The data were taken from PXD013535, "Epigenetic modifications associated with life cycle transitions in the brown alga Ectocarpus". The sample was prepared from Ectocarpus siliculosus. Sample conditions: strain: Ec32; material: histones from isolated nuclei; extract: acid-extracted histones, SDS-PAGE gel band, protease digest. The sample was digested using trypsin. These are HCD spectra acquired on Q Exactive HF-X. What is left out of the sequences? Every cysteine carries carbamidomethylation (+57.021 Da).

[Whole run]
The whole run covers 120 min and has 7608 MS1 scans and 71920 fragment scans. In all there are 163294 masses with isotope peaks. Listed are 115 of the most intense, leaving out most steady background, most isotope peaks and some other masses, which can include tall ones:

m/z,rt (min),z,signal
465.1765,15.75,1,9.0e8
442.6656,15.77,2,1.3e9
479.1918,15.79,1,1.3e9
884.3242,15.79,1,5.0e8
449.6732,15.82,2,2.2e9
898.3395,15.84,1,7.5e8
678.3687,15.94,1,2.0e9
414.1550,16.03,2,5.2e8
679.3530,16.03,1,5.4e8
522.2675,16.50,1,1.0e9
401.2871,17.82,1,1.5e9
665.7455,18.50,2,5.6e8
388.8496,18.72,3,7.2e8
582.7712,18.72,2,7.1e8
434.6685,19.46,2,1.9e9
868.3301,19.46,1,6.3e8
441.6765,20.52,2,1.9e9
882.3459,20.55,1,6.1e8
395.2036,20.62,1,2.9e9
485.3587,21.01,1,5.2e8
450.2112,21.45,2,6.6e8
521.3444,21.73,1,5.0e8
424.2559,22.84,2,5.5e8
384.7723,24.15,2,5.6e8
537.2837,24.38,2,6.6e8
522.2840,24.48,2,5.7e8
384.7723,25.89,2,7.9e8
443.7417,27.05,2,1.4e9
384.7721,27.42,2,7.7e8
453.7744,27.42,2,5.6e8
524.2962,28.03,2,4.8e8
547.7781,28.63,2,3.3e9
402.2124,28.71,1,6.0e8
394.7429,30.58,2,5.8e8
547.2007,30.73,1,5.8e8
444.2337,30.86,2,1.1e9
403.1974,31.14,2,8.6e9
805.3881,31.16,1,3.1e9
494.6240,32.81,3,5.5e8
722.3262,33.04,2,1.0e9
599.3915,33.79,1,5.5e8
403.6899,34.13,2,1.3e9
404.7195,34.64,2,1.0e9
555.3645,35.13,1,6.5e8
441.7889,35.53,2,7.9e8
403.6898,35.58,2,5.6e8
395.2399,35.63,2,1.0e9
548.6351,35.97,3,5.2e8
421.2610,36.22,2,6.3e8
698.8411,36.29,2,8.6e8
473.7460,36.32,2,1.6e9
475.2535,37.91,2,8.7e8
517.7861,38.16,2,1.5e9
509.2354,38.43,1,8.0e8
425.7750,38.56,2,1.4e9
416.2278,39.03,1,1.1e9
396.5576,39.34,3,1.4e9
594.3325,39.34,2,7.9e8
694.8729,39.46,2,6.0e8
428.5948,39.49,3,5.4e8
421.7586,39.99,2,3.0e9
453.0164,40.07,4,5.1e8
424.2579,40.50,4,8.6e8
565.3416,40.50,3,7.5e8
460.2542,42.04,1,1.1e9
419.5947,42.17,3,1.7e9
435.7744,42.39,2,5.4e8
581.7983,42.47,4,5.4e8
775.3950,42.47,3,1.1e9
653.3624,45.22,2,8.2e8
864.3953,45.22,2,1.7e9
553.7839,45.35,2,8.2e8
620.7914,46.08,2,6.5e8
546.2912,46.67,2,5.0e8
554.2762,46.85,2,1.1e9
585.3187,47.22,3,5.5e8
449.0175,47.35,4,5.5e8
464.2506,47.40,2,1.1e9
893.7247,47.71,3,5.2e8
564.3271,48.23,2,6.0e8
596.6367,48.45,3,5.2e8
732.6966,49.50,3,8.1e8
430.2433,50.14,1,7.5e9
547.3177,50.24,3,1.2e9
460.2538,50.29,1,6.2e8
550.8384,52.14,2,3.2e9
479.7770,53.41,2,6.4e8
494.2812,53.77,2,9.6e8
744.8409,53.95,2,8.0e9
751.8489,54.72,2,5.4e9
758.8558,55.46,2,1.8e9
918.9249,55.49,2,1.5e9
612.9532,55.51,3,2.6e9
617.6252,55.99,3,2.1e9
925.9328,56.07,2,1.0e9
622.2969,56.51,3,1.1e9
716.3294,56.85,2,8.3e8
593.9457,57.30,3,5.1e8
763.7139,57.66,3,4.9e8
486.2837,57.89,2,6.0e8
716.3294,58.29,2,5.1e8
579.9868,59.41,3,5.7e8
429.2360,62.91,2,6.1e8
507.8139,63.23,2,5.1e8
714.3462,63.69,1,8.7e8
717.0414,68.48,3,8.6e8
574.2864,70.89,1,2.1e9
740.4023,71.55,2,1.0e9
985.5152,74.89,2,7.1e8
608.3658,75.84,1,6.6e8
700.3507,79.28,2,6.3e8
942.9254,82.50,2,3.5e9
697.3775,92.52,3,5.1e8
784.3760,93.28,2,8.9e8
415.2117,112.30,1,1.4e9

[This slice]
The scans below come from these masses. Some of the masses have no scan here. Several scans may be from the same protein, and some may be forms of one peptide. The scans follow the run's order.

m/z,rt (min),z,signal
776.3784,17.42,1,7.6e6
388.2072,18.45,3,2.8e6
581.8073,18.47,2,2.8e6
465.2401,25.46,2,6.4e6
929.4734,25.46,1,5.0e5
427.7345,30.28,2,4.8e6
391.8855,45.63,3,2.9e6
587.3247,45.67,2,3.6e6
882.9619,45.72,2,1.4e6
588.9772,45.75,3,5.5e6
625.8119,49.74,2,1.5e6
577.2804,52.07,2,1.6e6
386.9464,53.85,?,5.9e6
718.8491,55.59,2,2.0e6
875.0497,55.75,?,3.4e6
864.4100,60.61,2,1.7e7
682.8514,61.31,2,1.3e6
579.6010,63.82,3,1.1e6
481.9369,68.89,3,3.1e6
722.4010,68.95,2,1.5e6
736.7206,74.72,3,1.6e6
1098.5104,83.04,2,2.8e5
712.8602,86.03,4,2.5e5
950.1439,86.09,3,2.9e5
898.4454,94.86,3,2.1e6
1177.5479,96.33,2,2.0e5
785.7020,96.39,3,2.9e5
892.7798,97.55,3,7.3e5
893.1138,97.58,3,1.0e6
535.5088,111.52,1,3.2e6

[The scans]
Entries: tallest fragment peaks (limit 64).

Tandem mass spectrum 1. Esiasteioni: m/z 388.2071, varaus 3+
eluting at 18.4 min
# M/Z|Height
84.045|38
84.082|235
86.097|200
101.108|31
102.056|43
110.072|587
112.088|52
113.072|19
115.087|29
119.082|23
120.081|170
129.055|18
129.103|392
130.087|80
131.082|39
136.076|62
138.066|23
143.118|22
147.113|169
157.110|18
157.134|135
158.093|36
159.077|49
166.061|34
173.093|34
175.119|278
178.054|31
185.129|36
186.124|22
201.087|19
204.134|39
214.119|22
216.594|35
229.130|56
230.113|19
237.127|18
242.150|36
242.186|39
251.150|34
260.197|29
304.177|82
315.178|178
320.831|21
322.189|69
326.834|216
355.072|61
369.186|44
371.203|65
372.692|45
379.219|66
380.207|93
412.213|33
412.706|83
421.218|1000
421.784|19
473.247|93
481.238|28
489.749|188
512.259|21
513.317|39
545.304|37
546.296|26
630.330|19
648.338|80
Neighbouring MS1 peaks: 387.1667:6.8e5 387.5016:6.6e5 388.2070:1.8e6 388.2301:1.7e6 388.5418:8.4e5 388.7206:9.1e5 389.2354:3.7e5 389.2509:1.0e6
Matched peaks: 86.097 Imm-L/I, 110.072 Imm-H, 112.088 Imm-R-NH3, 157.110 y1-H2O, 157.134 a2, 158.093 y1-NH3, 175.119 y1, 185.129 b2, 237.127 y5²⁺, 251.150 internal LH, 304.177 b3-H2O, 315.178 y6²⁺, 322.189 b3, 326.834 y9³⁺, 369.186 internal PDR, 372.692 y7²⁺, 412.213 y8-H2O²⁺, 412.706 y8-NH3²⁺, 421.218 y8²⁺, 473.247 y5, 481.238 y9-NH3²⁺, 489.749 y9²⁺
Candidate sequences:
1. ALHPDRPGGSR, almost certain

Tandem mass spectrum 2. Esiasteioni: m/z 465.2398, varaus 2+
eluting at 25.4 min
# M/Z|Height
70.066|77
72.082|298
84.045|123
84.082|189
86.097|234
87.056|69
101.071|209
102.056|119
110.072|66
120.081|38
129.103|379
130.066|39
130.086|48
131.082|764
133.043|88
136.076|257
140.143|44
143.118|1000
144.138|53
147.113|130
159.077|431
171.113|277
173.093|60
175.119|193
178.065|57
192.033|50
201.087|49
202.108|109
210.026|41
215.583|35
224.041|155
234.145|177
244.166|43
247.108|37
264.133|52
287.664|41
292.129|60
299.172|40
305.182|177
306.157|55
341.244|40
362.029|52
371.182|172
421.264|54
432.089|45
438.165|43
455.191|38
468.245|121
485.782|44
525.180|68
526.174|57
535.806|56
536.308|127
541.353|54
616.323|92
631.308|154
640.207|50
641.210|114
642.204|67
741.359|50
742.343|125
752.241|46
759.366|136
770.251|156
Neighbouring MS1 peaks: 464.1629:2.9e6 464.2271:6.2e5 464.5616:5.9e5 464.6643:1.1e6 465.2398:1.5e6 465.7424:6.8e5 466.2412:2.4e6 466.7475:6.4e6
Matched peaks: 72.082 Imm-V, 84.045 Imm-Q-NH3, 84.082 Imm-K-NH3, 101.071 Imm-Q, 129.103 y1-H2O, 130.086 y1-NH3, 136.076 Imm-Y, 143.118 a2, 147.113 y1, 171.113 b2, 234.145 y2, 299.172 b3, 305.182 y3, 371.182 y6-H2O²⁺, 455.191 internal QYY, 468.245 y4, 631.308 y5, 741.359 y6-H2O, 742.343 y6-NH3, 759.366 y6
Candidate sequences:
1. AVQYYASK, almost certain

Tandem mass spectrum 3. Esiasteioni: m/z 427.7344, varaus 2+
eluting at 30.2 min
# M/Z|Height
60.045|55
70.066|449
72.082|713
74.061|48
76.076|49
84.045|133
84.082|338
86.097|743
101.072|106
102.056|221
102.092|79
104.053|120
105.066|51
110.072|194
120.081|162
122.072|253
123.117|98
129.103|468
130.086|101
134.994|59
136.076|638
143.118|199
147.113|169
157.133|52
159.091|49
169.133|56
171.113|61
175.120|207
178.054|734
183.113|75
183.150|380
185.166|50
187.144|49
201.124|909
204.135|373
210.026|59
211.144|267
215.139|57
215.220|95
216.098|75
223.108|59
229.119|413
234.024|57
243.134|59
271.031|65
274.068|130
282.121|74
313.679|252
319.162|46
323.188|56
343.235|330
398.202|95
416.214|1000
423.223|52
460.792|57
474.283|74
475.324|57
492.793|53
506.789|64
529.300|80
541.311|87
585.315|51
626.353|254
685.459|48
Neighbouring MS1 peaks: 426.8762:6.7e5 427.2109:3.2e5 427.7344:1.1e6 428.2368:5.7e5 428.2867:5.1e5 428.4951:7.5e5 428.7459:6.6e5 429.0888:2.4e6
Matched peaks: 70.066 Imm-P, 72.082 Imm-V, 84.045 Imm-E-H2O, 84.082 Imm-K-NH3, 86.097 Imm-L/I, 102.056 Imm-E, 129.103 y1-H2O, 130.086 y1-NH3, 147.113 y1, 183.150 internal PL-CO, 201.124 a2, 204.135 y2, 211.144 internal PL, 229.119 b2, 313.679 y6²⁺, 319.162 y3, 398.202 y4-H2O, 416.214 y4, 423.223 internal PLPD, 529.300 y5, 626.353 y6
Candidate sequences:
1. VEPLPDGK, almost certain

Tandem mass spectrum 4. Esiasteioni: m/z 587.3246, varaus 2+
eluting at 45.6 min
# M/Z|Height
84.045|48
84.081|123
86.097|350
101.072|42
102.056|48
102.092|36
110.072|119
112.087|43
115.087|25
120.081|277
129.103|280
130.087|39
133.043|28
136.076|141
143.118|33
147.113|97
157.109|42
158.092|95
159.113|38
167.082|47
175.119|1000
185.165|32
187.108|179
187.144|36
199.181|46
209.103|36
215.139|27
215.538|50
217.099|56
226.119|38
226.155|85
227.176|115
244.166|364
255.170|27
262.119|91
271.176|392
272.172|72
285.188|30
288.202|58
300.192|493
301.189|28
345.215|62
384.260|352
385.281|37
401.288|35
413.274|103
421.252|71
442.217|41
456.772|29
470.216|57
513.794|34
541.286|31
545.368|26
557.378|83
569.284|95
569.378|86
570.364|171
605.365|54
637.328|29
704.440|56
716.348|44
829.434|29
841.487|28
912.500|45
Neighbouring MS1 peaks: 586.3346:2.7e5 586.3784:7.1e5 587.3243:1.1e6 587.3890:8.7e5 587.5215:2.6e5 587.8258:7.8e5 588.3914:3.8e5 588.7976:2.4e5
Matched peaks: 84.081 Imm-K-NH3, 86.097 Imm-L/I, 110.072 Imm-H, 120.081 Imm-F, 129.103 y1-H2O, 130.087 y1-NH3, 147.113 y1, 226.155 y2-H2O, 244.166 y2, 262.119 b2, 345.215 y3, 421.252 y7²⁺, 442.217 a4, 456.772 y8²⁺, 470.216 b4, 513.794 y9²⁺, 541.286 a5, 569.284 b5, 605.365 y5, 704.440 y6, 716.348 b6, 829.434 b7, 841.487 y7
Candidate sequences:
1. FNAHVFITPK, almost certain

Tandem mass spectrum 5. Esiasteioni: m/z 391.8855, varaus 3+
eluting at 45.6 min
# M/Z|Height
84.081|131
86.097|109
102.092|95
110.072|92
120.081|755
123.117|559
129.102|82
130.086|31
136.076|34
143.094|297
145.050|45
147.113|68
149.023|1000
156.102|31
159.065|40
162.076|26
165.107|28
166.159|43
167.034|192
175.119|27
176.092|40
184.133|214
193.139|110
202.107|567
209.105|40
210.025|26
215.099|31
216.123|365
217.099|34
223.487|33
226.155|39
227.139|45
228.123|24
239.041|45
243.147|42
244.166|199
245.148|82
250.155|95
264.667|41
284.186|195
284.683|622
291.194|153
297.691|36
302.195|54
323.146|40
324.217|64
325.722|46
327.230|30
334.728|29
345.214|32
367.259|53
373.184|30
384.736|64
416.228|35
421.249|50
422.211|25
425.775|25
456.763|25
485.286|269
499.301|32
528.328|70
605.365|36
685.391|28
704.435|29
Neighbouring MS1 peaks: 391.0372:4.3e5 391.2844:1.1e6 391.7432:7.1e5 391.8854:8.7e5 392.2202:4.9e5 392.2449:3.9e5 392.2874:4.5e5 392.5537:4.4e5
The same neutral mass as scan 4, in a different charge state and at about the same time. Shared peaks include that scan's y1, y2, y3, y5, y6 and y7²⁺.
Matched peaks: 84.081 Imm-K-NH3, 86.097 Imm-L/I, 110.072 Imm-H, 120.081 Imm-F, 129.102 y1-H2O, 130.086 y1-NH3, 147.113 y1, 226.155 y2-H2O, 227.139 y2-NH3, 244.166 y2, 345.214 y3, 421.249 y7²⁺, 605.365 y5, 704.435 y6
Candidate sequences:
1. FNAHVFITPK, almost certain

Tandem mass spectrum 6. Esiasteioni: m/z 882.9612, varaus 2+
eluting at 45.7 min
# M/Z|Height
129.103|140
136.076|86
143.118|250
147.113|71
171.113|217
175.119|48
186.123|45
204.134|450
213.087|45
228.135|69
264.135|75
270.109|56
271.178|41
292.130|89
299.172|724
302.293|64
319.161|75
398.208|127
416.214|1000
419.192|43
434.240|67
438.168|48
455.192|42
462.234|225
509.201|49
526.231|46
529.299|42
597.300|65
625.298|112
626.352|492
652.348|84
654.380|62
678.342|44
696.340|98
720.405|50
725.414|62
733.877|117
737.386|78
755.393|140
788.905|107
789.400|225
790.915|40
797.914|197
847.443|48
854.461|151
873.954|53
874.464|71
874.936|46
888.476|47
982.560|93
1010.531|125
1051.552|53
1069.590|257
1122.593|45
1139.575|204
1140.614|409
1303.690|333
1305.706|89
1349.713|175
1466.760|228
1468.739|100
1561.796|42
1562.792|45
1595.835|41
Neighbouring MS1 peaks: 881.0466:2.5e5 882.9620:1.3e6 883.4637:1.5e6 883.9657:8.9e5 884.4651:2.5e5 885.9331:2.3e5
Relative to scan 2, the neutral mass is about 835.44 Da heavier. Recurring here: scan 2's b2, b3 and y1. Shifted by that mass: that scan's y2 to 1069.590 (y10 here), y4 to 1303.690 (y12 here), y5 to 1466.760 (y13 here).
Matched peaks: 129.103 y1-H2O, 136.076 Imm-Y, 143.118 a2, 147.113 y1, 171.113 b2, 186.123 y2-H2O, 204.134 y2, 213.087 internal PD, 228.135 internal VQ, 264.135 internal QY-CO, 270.109 internal PDG, 271.178 a3, 292.130 internal QY, 299.172 b3, 319.161 y3, 398.208 y4-H2O, 416.214 y4, 434.240 a4, 455.192 internal QYY, 462.234 b4, 526.231 internal QYYA, 529.299 y5, 597.300 a5, 625.298 b5, 626.352 y6, 652.348 y12²⁺, 696.340 b6, 733.877 y13²⁺, 737.386 y7-H2O, 755.393 y7, 788.905 y14-H2O²⁺, 789.400 y14-NH3²⁺, 797.914 y14²⁺, 847.443 y15²⁺, 854.461 y8, 873.954 precursor-H2O²⁺, 982.560 y9, 1010.531 b9, 1069.590 y10, 1139.575 b10, 1303.690 y12, 1349.713 b12, 1466.760 y13, 1561.796 b14, 1562.792 b14 M+1
Candidate sequences:
1. AVQYYASKVEPLPDGK, almost certain

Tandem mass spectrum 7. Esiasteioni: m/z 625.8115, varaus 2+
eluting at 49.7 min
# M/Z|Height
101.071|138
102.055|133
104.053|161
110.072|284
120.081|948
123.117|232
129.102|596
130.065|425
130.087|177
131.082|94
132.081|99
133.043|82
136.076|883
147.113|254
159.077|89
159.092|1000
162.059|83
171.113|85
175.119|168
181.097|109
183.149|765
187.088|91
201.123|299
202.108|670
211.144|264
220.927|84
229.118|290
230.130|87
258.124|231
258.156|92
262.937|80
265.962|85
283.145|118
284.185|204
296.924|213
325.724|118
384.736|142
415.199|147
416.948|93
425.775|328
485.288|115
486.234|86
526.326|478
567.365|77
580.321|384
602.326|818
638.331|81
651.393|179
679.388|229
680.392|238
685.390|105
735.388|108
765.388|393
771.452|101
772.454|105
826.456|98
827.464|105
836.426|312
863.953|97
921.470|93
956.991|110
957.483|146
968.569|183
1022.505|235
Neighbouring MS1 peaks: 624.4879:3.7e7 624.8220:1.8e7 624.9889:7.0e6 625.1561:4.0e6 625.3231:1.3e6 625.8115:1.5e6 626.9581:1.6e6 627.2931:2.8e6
Matched peaks: 101.071 Imm-Q, 102.055 Imm-E, 136.076 Imm-Y, 159.092 Imm-W, 175.119 y1, 201.123 a2, 229.118 b2, 258.156 y2-H2O, 415.199 b3, 486.234 b4, 602.326 y5, 765.388 y6, 836.426 y7, 1022.505 y8
Candidate sequences:
1. VEWAYPTQTR, almost certain

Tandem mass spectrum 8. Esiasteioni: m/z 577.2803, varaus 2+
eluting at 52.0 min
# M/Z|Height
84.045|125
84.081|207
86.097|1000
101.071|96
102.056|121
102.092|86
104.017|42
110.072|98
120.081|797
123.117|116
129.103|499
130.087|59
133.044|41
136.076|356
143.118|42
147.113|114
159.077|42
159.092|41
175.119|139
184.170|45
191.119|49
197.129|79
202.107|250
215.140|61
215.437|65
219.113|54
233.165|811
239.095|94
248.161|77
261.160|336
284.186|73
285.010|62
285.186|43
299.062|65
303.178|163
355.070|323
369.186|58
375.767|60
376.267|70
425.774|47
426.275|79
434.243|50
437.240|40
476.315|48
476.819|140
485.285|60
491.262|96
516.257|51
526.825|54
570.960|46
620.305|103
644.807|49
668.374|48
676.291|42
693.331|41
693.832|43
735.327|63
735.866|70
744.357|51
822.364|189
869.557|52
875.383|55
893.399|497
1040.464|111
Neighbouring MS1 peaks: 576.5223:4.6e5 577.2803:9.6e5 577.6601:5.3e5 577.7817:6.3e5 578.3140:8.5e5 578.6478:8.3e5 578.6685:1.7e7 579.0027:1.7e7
Matched peaks: 84.045 Imm-E-H2O, 84.081 Imm-K-NH3, 86.097 Imm-L/I, 102.056 Imm-E, 120.081 Imm-F, 129.103 y1-H2O, 130.087 y1-NH3, 147.113 y1, 159.077 internal AS, 159.092 Imm-W, 191.119 internal FA-CO, 219.113 internal FA, 233.165 a2, 248.161 y2, 261.160 b2, 434.243 y3, 491.262 y4, 620.305 y5, 735.327 y6, 822.364 y7, 875.383 y8-H2O, 893.399 y8, 1040.464 y9
Candidate sequences:
1. LFASDEGWTK, almost certain

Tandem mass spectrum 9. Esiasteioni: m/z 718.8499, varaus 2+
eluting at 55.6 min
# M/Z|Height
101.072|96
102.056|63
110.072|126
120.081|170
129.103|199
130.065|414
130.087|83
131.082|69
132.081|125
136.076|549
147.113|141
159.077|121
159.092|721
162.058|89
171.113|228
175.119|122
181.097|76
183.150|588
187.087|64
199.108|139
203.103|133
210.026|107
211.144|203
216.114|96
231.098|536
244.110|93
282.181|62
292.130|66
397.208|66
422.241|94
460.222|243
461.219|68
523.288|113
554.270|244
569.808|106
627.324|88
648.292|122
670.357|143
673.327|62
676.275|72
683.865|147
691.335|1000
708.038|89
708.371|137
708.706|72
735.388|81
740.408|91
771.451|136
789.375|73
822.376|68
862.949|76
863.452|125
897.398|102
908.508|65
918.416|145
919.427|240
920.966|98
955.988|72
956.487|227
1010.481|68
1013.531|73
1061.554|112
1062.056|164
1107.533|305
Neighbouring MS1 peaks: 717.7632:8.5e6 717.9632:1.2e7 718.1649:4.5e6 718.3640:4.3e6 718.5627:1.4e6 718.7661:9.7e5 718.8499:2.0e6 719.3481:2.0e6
Matched peaks: 102.056 Imm-E, 136.076 Imm-Y, 175.119 y1, 203.103 a2, 231.098 b2, 554.270 y9²⁺, 897.398 y7, 1010.481 y8, 1107.533 y9
Candidate sequences:
1. TEVPLDETDYVR, more likely than not

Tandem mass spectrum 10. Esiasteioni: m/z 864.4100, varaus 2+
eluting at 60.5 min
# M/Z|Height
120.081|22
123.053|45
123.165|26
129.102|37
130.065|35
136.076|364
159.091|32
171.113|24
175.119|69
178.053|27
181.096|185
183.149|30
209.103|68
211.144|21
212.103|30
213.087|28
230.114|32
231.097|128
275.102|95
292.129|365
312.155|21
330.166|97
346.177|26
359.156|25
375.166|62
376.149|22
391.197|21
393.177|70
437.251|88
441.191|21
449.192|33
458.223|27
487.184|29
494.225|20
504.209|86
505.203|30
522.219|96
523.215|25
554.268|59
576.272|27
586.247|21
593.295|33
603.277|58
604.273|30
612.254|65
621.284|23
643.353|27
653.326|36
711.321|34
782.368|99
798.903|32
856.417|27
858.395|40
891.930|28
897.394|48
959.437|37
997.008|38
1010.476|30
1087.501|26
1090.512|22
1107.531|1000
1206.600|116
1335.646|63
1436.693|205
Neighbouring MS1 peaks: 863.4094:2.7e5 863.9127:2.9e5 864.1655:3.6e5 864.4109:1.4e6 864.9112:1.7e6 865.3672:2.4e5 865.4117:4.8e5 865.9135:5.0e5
Matched peaks: 136.076 Imm-Y, 175.119 y1, 183.149 internal PL-CO, 211.144 internal PL, 212.103 internal QT-H2O, 213.087 internal TE-H2O, 230.114 internal QT, 231.097 internal TE, 275.102 b2-NH3, 292.129 b2, 312.155 internal TEV-H2O, 330.166 internal TEV, 359.156 internal QTE, 375.166 b3-H2O, 376.149 b3-NH3, 393.177 b3, 437.251 y3, 458.223 internal QTEV, 494.225 a4, 504.209 b4-H2O, 522.219 b4, 554.268 y9²⁺, 593.295 a5, 603.277 b5-H2O, 621.284 b5, 653.326 y5, 782.368 y6, 897.394 y7, 1010.476 y8, 1090.512 y9-NH3, 1107.531 y9, 1206.600 y10, 1335.646 y11, 1436.693 y12
Candidate sequences:
1. YQTEVPLDETDYVR, almost certain

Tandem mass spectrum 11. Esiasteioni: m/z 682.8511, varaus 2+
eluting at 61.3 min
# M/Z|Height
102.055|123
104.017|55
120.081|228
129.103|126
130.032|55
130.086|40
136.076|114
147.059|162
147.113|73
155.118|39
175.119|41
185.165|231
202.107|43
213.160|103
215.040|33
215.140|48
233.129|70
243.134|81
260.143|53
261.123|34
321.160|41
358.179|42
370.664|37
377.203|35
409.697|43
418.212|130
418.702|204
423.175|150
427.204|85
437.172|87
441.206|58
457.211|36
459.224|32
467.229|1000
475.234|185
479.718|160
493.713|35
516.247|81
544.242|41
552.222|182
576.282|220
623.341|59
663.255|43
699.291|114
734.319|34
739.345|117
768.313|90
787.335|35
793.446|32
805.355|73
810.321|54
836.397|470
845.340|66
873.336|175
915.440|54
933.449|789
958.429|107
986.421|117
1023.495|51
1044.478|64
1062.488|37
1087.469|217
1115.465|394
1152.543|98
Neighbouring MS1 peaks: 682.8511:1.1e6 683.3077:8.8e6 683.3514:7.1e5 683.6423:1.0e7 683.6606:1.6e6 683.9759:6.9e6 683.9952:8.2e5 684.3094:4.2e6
Matched peaks: 102.055 Imm-E, 120.081 Imm-F, 129.103 y1-H2O, 130.086 y1-NH3, 147.113 y1, 185.165 a2, 213.160 b2, 377.203 y3, 623.341 y5, 793.446 y7, 1023.495 y9, 1152.543 y10
Candidate sequences:
1. VLEDDGIFVETK, highly likely

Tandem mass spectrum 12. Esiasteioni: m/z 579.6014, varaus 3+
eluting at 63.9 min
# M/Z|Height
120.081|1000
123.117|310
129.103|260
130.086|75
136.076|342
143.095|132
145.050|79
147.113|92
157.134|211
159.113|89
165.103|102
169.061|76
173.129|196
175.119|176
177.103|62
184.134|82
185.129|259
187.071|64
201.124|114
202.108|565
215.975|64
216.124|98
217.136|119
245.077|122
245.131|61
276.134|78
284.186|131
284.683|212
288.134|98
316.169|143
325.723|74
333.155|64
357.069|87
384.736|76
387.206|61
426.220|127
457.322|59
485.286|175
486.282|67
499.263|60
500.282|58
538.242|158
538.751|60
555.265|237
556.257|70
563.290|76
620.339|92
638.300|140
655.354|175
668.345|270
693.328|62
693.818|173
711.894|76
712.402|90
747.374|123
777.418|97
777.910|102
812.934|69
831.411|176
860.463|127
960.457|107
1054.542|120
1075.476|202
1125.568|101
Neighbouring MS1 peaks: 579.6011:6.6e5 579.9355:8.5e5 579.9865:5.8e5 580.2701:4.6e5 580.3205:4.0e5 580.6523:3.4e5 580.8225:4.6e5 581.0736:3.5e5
Matched peaks: 120.081 Imm-F, 136.076 Imm-Y, 169.061 b2-H2O, 175.119 y1, 187.071 b2, 333.155 internal GFQ, 426.220 y3, 538.242 y8²⁺, 555.265 y4, 638.300 y10²⁺, 668.345 y5, 693.328 y11-H2O²⁺, 693.818 y11-NH3²⁺, 831.411 y6, 960.457 y7, 1075.476 y8
Candidate sequences:
1. EGFQSIDEYLENHR, almost certain

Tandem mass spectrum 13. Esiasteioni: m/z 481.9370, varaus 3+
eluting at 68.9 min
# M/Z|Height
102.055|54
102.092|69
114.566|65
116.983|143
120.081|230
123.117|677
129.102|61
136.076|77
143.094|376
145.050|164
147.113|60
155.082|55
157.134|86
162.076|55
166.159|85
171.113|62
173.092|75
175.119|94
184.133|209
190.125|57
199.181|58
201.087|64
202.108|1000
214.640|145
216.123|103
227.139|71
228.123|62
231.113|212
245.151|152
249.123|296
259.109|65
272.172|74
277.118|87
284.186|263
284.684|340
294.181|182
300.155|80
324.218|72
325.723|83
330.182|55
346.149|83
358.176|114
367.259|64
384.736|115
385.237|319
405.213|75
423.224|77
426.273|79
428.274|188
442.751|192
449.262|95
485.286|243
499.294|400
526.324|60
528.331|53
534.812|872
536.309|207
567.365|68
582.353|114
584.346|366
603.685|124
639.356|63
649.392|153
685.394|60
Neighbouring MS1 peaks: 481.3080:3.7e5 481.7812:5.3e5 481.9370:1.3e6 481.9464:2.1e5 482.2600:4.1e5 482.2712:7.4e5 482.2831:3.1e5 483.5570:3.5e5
Matched peaks: 102.055 a1, 120.081 Imm-F, 175.119 y1, 214.640 y3²⁺, 249.123 a2, 259.109 b2-H2O, 272.172 y2, 277.118 b2, 300.155 internal ALD, 358.176 b3-H2O, 385.237 y6²⁺, 428.274 y3, 442.751 y7²⁺, 499.294 y8²⁺, 534.812 y9²⁺, 584.346 y10²⁺, 639.356 y5-NH3
Candidate sequences:
1. EFVALDIIDRPR, almost certain

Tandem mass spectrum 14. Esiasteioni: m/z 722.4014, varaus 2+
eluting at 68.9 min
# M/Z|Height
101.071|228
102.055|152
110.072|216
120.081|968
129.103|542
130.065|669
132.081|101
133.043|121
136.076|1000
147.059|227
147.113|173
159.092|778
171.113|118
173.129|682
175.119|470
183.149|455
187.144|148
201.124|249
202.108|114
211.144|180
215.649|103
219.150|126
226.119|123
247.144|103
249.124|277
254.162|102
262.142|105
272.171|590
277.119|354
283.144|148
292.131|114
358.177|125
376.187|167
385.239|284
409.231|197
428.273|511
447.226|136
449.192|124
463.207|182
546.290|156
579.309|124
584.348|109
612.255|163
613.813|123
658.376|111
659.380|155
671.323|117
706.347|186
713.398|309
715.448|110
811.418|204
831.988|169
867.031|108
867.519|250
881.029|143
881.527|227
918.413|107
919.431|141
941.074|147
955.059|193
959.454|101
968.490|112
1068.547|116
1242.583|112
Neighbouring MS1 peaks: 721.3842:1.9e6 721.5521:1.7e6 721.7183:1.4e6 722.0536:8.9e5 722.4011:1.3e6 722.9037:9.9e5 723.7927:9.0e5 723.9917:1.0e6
The same neutral mass as scan 13, in a different charge state and at about the same time. The peaks in common include scan 13's b2, y1, y2, y3, y6²⁺ and y10²⁺.
Matched peaks: 102.055 a1, 120.081 Imm-F, 175.119 y1, 249.124 a2, 254.162 y2-H2O, 272.171 y2, 277.119 b2, 358.177 b3-H2O, 376.187 b3, 385.239 y6²⁺, 428.273 y3, 447.226 b4, 584.348 y10²⁺, 713.398 precursor-H2O²⁺
Candidate sequences:
1. EFVALDIIDRPR, almost certain

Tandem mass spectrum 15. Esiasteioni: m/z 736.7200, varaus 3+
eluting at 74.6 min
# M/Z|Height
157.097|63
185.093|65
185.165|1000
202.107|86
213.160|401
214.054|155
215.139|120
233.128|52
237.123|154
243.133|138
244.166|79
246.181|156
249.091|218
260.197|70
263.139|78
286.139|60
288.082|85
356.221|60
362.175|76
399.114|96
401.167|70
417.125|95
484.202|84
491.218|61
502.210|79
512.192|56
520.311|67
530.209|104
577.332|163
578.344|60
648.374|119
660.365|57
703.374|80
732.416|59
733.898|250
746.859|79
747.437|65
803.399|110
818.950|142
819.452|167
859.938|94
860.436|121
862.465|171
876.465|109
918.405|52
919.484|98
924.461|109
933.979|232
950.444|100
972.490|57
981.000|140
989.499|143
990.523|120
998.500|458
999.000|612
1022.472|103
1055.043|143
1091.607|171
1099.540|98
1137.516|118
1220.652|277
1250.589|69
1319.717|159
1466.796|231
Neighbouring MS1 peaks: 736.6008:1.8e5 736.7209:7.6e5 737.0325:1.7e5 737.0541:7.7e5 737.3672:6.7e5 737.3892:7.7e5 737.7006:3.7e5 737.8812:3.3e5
Against scan 11, the neutral mass is about 843.45 Da heavier. Recurring here: scan 11's b2. Moved by the same mass: that scan's y3 to 1220.652 (y11 here), y5 to 1466.796 (y13 here).
Matched peaks: 185.165 a2, 213.160 b2, 215.139 internal LE-CO, 243.133 internal LE, 260.197 y2, 286.139 internal DGI, 288.082 internal DDG, 401.167 internal DDGI, 417.125 internal EDDG, 520.311 y4, 577.332 y5, 648.374 y6, 660.365 y12²⁺, 733.898 y13²⁺, 747.437 y7, 818.950 y15²⁺, 819.452 y15²⁺ M+1, 862.465 y8, 876.465 y16²⁺, 933.979 y17²⁺, 989.499 y18-H2O²⁺, 998.500 y18²⁺, 999.000 y18²⁺ M+1, 1055.043 y19²⁺, 1091.607 y10, 1099.540 b10-H2O, 1220.652 y11, 1319.717 y12, 1466.796 y13
Candidate sequences:
1. VLEDDGIFVETKDVAGPYLK, almost certain

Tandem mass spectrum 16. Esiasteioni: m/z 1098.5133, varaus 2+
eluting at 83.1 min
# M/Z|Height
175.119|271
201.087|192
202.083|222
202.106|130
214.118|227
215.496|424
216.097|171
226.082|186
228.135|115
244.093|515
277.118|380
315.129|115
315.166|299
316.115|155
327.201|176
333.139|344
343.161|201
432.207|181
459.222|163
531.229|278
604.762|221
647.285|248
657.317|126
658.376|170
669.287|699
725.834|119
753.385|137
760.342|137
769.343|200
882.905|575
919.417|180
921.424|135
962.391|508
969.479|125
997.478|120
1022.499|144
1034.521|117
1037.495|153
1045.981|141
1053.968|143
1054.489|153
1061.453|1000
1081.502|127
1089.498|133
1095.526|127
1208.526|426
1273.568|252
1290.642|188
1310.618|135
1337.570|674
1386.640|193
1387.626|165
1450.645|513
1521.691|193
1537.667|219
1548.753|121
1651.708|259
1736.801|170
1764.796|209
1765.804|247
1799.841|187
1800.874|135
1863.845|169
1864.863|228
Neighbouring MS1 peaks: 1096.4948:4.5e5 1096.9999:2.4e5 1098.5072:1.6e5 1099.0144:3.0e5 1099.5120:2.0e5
Matched peaks: 201.087 y2-H2O, 202.083 internal SN, 214.118 internal VN, 216.097 internal NE-CO, 226.082 internal NE-H2O, 228.135 internal NI, 244.093 internal NE, 277.118 internal FE, 315.129 y3-H2O, 315.166 internal LSN, 316.115 y3-NH3, 327.201 internal NIV, 333.139 y3, 343.161 internal VNE, 432.207 y4, 531.229 b9²⁺, 604.762 b10²⁺, 647.285 b5, 669.287 b11²⁺, 725.834 b12²⁺, 760.342 b13-H2O²⁺, 769.343 b13²⁺, 882.905 b15²⁺, 962.391 b8, 1053.968 b18²⁺, 1061.453 b9, 1089.498 precursor-H2O²⁺, 1208.526 b10, 1273.568 b11-CH4SO, 1337.570 b11, 1386.640 b12-CH4SO, 1450.645 b12, 1537.667 b13, 1651.708 b14, 1736.801 a15, 1764.796 b15, 1765.804 b15 M+1, 1863.845 b16, 1864.863 b16 M+1
Candidate sequences:
1. RVM(ox)EDGEEVFELSNIVNEA, almost certain

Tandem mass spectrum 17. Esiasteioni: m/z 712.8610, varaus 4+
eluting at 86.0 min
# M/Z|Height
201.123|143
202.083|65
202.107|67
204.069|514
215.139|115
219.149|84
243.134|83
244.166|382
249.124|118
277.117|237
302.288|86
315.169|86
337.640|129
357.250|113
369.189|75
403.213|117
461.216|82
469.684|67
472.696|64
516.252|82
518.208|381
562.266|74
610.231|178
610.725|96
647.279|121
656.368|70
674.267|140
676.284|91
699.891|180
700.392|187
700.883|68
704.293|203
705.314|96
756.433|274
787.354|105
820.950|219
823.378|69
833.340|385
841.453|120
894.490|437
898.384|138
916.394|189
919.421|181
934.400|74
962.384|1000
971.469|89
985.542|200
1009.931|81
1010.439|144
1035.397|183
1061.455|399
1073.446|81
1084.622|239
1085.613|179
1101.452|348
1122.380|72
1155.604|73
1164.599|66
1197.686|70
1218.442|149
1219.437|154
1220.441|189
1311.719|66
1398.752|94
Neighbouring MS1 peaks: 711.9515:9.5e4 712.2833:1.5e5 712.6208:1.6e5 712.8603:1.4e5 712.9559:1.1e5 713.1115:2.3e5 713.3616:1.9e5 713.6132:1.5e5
Relative to scan 16, the neutral mass is about 652.40 Da heavier. Shared peaks include that scan's b5, b8 and b9. Shifted by that mass: that scan's y3 to 985.542 (y8 here), y4 to 1084.622 (y9 here).
Matched peaks: 201.123 internal LS, 202.083 internal SN, 202.107 b3²⁺, 215.139 internal EL-CO, 243.134 internal EL, 244.166 y2, 249.124 internal FE-CO, 277.117 internal FE, 357.250 y3, 403.213 b3, 472.696 b8-H2O²⁺, 647.279 b5, 656.368 y11²⁺, 699.891 y12²⁺, 700.392 y12²⁺ M+1, 704.293 b6, 756.433 y13²⁺, 820.950 y14²⁺, 833.340 b7, 894.490 y15²⁺, 898.384 b8-CH4SO, 962.384 b8, 985.542 y8, 1061.455 b9, 1084.622 y9, 1197.686 y10, 1311.719 y11, 1398.752 y12
Candidate sequences:
1. RVM(ox)EDGEEVFELSNIVNEAWKLPK, almost certain

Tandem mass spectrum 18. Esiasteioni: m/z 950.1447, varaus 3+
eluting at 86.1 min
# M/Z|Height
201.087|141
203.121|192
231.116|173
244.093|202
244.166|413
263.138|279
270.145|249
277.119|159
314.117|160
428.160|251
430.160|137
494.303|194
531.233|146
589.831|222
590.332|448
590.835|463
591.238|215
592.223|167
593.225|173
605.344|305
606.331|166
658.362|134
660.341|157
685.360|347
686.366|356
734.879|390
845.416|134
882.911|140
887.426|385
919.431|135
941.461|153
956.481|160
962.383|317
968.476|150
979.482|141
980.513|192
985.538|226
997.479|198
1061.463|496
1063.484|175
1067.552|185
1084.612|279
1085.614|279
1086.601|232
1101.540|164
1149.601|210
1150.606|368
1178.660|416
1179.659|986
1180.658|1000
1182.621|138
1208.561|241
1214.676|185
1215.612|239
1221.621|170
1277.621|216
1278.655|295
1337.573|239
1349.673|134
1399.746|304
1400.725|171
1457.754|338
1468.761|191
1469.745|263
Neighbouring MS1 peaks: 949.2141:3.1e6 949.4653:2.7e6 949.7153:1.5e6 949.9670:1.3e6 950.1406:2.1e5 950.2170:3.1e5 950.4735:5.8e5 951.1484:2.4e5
Same neutral mass as scan 17, at another charge and at about the same time. The peaks in common include that scan's b8, b9, y2, y8 and y9.
Matched peaks: 244.166 y2, 531.233 b9²⁺, 590.835 y10-NH3²⁺, 882.911 b15²⁺, 962.383 b8, 985.538 y8, 1061.463 b9, 1084.612 y9, 1085.614 y9 M+1, 1180.658 y10-NH3, 1337.573 b11
Candidate sequences:
1. RVM(ox)EDGEEVFELSNIVNEAWKLPK, highly likely

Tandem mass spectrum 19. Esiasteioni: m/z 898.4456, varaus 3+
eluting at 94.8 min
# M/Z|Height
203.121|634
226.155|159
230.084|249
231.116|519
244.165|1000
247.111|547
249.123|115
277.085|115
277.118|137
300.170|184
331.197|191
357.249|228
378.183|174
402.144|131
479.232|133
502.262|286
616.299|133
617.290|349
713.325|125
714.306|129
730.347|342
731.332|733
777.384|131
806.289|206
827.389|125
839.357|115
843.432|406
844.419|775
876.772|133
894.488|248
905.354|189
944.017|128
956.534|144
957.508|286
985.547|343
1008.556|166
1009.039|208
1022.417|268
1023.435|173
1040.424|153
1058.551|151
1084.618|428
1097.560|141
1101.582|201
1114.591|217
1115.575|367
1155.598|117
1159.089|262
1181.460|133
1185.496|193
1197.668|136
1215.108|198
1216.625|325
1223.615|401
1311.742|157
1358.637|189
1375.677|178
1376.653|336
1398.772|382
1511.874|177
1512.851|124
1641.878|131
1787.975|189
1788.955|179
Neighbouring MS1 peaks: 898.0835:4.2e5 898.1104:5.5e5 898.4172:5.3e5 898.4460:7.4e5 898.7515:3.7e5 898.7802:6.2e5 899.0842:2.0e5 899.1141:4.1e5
Matched peaks: 226.155 y2-H2O, 244.165 y2, 247.111 b2, 357.249 y3, 806.289 b7, 876.772 precursor-CH4SO³⁺, 894.488 y15²⁺, 905.354 b8, 944.017 y16²⁺, 985.547 y8, 1008.556 y17²⁺, 1084.618 y9, 1101.582 y19²⁺, 1159.089 y20²⁺, 1181.460 b10, 1215.108 y21-NH3²⁺, 1223.615 y21²⁺, 1311.742 y11, 1398.772 y12, 1511.874 y13, 1787.975 y15
Candidate sequences:
1. VM(ox)EDGEEVFELSNIVNEAWKLPK via the M+1 peak, almost certain

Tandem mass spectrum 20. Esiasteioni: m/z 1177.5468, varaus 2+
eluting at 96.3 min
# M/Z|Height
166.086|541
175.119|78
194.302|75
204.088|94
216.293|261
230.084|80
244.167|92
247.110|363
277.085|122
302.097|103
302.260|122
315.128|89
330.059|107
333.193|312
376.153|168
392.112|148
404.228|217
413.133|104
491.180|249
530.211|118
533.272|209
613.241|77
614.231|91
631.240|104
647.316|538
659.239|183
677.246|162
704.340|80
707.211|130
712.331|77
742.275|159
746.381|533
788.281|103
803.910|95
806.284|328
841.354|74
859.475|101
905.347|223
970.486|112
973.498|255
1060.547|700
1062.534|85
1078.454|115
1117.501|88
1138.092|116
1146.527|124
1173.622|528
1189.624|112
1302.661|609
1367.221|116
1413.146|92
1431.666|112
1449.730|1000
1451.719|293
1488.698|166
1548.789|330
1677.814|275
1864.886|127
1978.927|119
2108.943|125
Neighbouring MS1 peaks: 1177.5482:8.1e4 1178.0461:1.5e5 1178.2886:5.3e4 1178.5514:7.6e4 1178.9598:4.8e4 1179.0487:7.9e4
Matched peaks: 247.110 b2, 277.085 internal M(ox)E, 302.097 internal EDG, 315.128 internal NEA, 333.193 y2, 376.153 b3, 392.112 internal M(ox)ED, 404.228 y3, 491.180 b4, 533.272 y4, 613.241 b6-CH4SO, 647.316 y5, 659.239 b6-H2O, 677.246 b6, 746.381 y6, 788.281 b7-H2O, 806.284 b7, 841.354 b8-CH4SO, 859.475 y7, 905.347 b8, 973.498 y8, 1060.547 y9, 1173.622 y10, 1302.661 y11, 1449.730 y12, 1548.789 y13, 1978.927 y17
Candidate sequences:
1. VM(ox)EDGEEVFELSNIVNEAWK, almost certain

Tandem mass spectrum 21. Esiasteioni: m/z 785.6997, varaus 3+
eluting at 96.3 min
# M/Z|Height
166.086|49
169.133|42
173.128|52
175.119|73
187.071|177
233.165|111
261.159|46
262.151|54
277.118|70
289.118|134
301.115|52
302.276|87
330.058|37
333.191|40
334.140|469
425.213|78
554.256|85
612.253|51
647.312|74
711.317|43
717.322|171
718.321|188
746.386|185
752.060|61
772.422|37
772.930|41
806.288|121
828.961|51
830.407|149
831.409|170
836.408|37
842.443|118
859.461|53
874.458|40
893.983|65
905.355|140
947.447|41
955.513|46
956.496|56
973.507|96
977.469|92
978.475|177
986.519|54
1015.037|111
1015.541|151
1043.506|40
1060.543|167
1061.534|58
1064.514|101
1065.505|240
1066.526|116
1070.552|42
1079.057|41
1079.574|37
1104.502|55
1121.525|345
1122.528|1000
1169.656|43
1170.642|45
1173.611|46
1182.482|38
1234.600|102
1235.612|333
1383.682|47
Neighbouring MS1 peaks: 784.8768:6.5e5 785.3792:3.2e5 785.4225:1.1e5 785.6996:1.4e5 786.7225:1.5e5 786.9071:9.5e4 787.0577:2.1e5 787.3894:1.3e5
Matched peaks: 333.191 y2, 647.312 y5, 746.386 y6, 806.288 b7, 830.407 y14-H2O²⁺, 842.443 y7-NH3, 859.461 y7, 905.355 b8, 955.513 y8-H2O, 956.496 y8-NH3, 973.507 y8, 1043.506 y9-NH3, 1060.543 y9, 1173.611 y10
Candidate sequences:
1. VM(ox)EDGEEVFELSNIVNEAWK via the M+1 peak, highly likely

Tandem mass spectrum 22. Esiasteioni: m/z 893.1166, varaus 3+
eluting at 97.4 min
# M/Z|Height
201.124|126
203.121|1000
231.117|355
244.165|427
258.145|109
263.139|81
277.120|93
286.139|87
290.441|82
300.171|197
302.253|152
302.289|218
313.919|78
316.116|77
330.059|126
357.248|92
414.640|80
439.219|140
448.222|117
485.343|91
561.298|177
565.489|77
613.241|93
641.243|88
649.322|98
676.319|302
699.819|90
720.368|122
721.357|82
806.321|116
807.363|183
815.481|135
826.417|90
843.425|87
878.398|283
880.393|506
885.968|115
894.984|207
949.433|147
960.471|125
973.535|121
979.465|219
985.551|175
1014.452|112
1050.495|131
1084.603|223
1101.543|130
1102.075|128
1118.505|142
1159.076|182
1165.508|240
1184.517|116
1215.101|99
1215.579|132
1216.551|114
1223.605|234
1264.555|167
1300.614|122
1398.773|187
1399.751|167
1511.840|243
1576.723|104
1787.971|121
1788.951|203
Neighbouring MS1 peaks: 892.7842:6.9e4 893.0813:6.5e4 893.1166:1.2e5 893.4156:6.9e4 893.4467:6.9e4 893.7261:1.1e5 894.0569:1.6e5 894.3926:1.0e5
Matched peaks: 203.121 a2, 231.117 b2, 244.165 y2, 316.116 internal GEE, 357.248 y3, 485.343 y4, 885.968 y15-NH3²⁺, 985.551 y8, 1084.603 y9, 1159.076 y20²⁺, 1215.101 y21-NH3²⁺, 1223.605 y21²⁺, 1398.773 y12, 1511.840 y13, 1787.971 y15
Candidate sequences:
1. VMEDGEEVFELSNIVNEAWKLPK via the M+1 peak, highly likely

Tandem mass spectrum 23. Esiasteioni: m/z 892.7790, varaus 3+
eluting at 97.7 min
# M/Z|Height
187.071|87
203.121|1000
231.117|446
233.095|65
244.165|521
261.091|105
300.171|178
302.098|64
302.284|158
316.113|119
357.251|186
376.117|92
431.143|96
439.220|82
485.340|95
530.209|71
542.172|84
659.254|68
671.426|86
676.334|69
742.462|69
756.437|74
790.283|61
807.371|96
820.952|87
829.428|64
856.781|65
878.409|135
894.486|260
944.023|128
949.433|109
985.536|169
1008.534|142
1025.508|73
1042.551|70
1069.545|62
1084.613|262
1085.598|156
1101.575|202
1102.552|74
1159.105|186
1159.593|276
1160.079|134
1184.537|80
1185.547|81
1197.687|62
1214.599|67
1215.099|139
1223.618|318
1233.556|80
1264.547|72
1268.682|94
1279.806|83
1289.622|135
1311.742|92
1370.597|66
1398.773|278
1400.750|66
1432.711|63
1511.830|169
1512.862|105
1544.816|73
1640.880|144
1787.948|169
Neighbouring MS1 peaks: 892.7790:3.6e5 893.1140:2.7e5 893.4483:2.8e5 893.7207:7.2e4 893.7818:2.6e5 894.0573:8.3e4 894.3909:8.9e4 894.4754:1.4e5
Relative to scan 18, the neutral mass is about 172.10 Da lighter. The peaks in common include that scan's y2, y8 and y9. Shifted by that mass: that scan's b8 to 790.283 (b7 here).
Matched peaks: 187.071 internal GE, 203.121 a2, 231.117 b2, 233.095 internal ME-CO, 244.165 y2, 261.091 internal ME, 302.098 internal EDG, 316.113 internal GEE, 357.251 y3, 376.117 internal MED, 431.143 internal EDGE, 485.340 y4, 671.426 y5, 742.462 y6, 756.437 y13²⁺, 790.283 b7, 820.952 y14²⁺, 894.486 y15²⁺, 944.023 y16²⁺, 985.536 y8, 1008.534 y17²⁺, 1084.613 y9, 1101.575 y19²⁺, 1159.105 y20²⁺, 1197.687 y10, 1214.599 y21-H2O²⁺, 1215.099 y21-NH3²⁺, 1223.618 y21²⁺, 1311.742 y11, 1398.773 y12, 1511.830 y13, 1640.880 y14, 1787.948 y15
Candidate sequences:
1. VMEDGEEVFELSNIVNEAWKLPK, almost certain
Likely also present: LWFPEGVCEWDACTNAWIYEK, 3+, precursor 892.06. Ions: 300.171 b2, 439.220 y3, 829.428 b7, 1184.537 y9, 1370.597 y11

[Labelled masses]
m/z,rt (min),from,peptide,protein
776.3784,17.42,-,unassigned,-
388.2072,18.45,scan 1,ALHPDRPGGSR,Imm downregulated 15 (D7G761)
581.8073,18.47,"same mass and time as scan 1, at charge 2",ALHPDRPGGSR,Imm downregulated 15 (D7G761)
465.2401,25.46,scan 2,AVQYYASK,Imm downregulated 15 (D7G761)
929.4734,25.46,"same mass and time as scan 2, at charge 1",AVQYYASK,Imm downregulated 15 (D7G761)
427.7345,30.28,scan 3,VEPLPDGK,Imm downregulated 15 (D7G761)
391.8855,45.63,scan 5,FNAHVFITPK,Imm downregulated 15 (D7G761)
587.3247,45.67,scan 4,FNAHVFITPK,Imm downregulated 15 (D7G761)
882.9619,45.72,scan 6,AVQYYASKVEPLPDGK,Imm downregulated 15 (D7G761)
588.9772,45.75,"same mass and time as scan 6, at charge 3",AVQYYASKVEPLPDGK,Imm downregulated 15 (D7G761)
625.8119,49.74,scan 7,VEWAYPTQTR,Imm downregulated 15 (D7G761)
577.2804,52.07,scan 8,LFASDEGWTK,Imm downregulated 15 (D7G761)
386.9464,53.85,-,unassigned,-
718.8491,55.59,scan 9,TEVPLDETDYVR (uncertain),"Imm downregulated 15 (D7G761), if the peptide is right"
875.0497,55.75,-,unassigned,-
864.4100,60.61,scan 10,YQTEVPLDETDYVR,Imm downregulated 15 (D7G761)
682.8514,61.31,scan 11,VLEDDGIFVETK,Imm downregulated 15 (D7G761)
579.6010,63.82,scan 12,EGFQSIDEYLENHR,Imm downregulated 15 (D7G761)
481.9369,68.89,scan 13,EFVALDIIDRPR,Imm downregulated 15 (D7G761)
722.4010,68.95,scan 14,EFVALDIIDRPR,Imm downregulated 15 (D7G761)
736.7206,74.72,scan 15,VLEDDGIFVETKDVAGPYLK,Imm downregulated 15 (D7G761)
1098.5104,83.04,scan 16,RVM(ox)EDGEEVFELSNIVNEA,Imm downregulated 15 (D7G761)
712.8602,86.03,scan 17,RVM(ox)EDGEEVFELSNIVNEAWKLPK,Imm downregulated 15 (D7G761)
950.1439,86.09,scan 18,RVM(ox)EDGEEVFELSNIVNEAWKLPK,Imm downregulated 15 (D7G761)
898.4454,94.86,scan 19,VM(ox)EDGEEVFELSNIVNEAWKLPK via the M+1 peak,Imm downregulated 15 (D7G761)
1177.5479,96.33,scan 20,VM(ox)EDGEEVFELSNIVNEAWK,Imm downregulated 15 (D7G761)
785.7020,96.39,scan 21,VM(ox)EDGEEVFELSNIVNEAWK via the M+1 peak,Imm downregulated 15 (D7G761)
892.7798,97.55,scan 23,VMEDGEEVFELSNIVNEAWKLPK,Imm downregulated 15 (D7G761)
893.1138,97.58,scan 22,VMEDGEEVFELSNIVNEAWKLPK via the M+1 peak,Imm downregulated 15 (D7G761)
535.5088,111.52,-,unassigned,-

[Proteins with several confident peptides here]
- Scans 1, 2, 3, 4, 5, 6, 7, 8, 10, 11, 12, 13, 14, 15, 16, 17, 18, 19, 20, 21, 22 and 23: 16 peptides of Imm downregulated 15 (Esi_0008_0225, D7G761). These scans cover residues 124-153, 180-193, 219-240, 248-288, 311-320 and 326-349 of its 393 residues. Scan 9 may belong here too.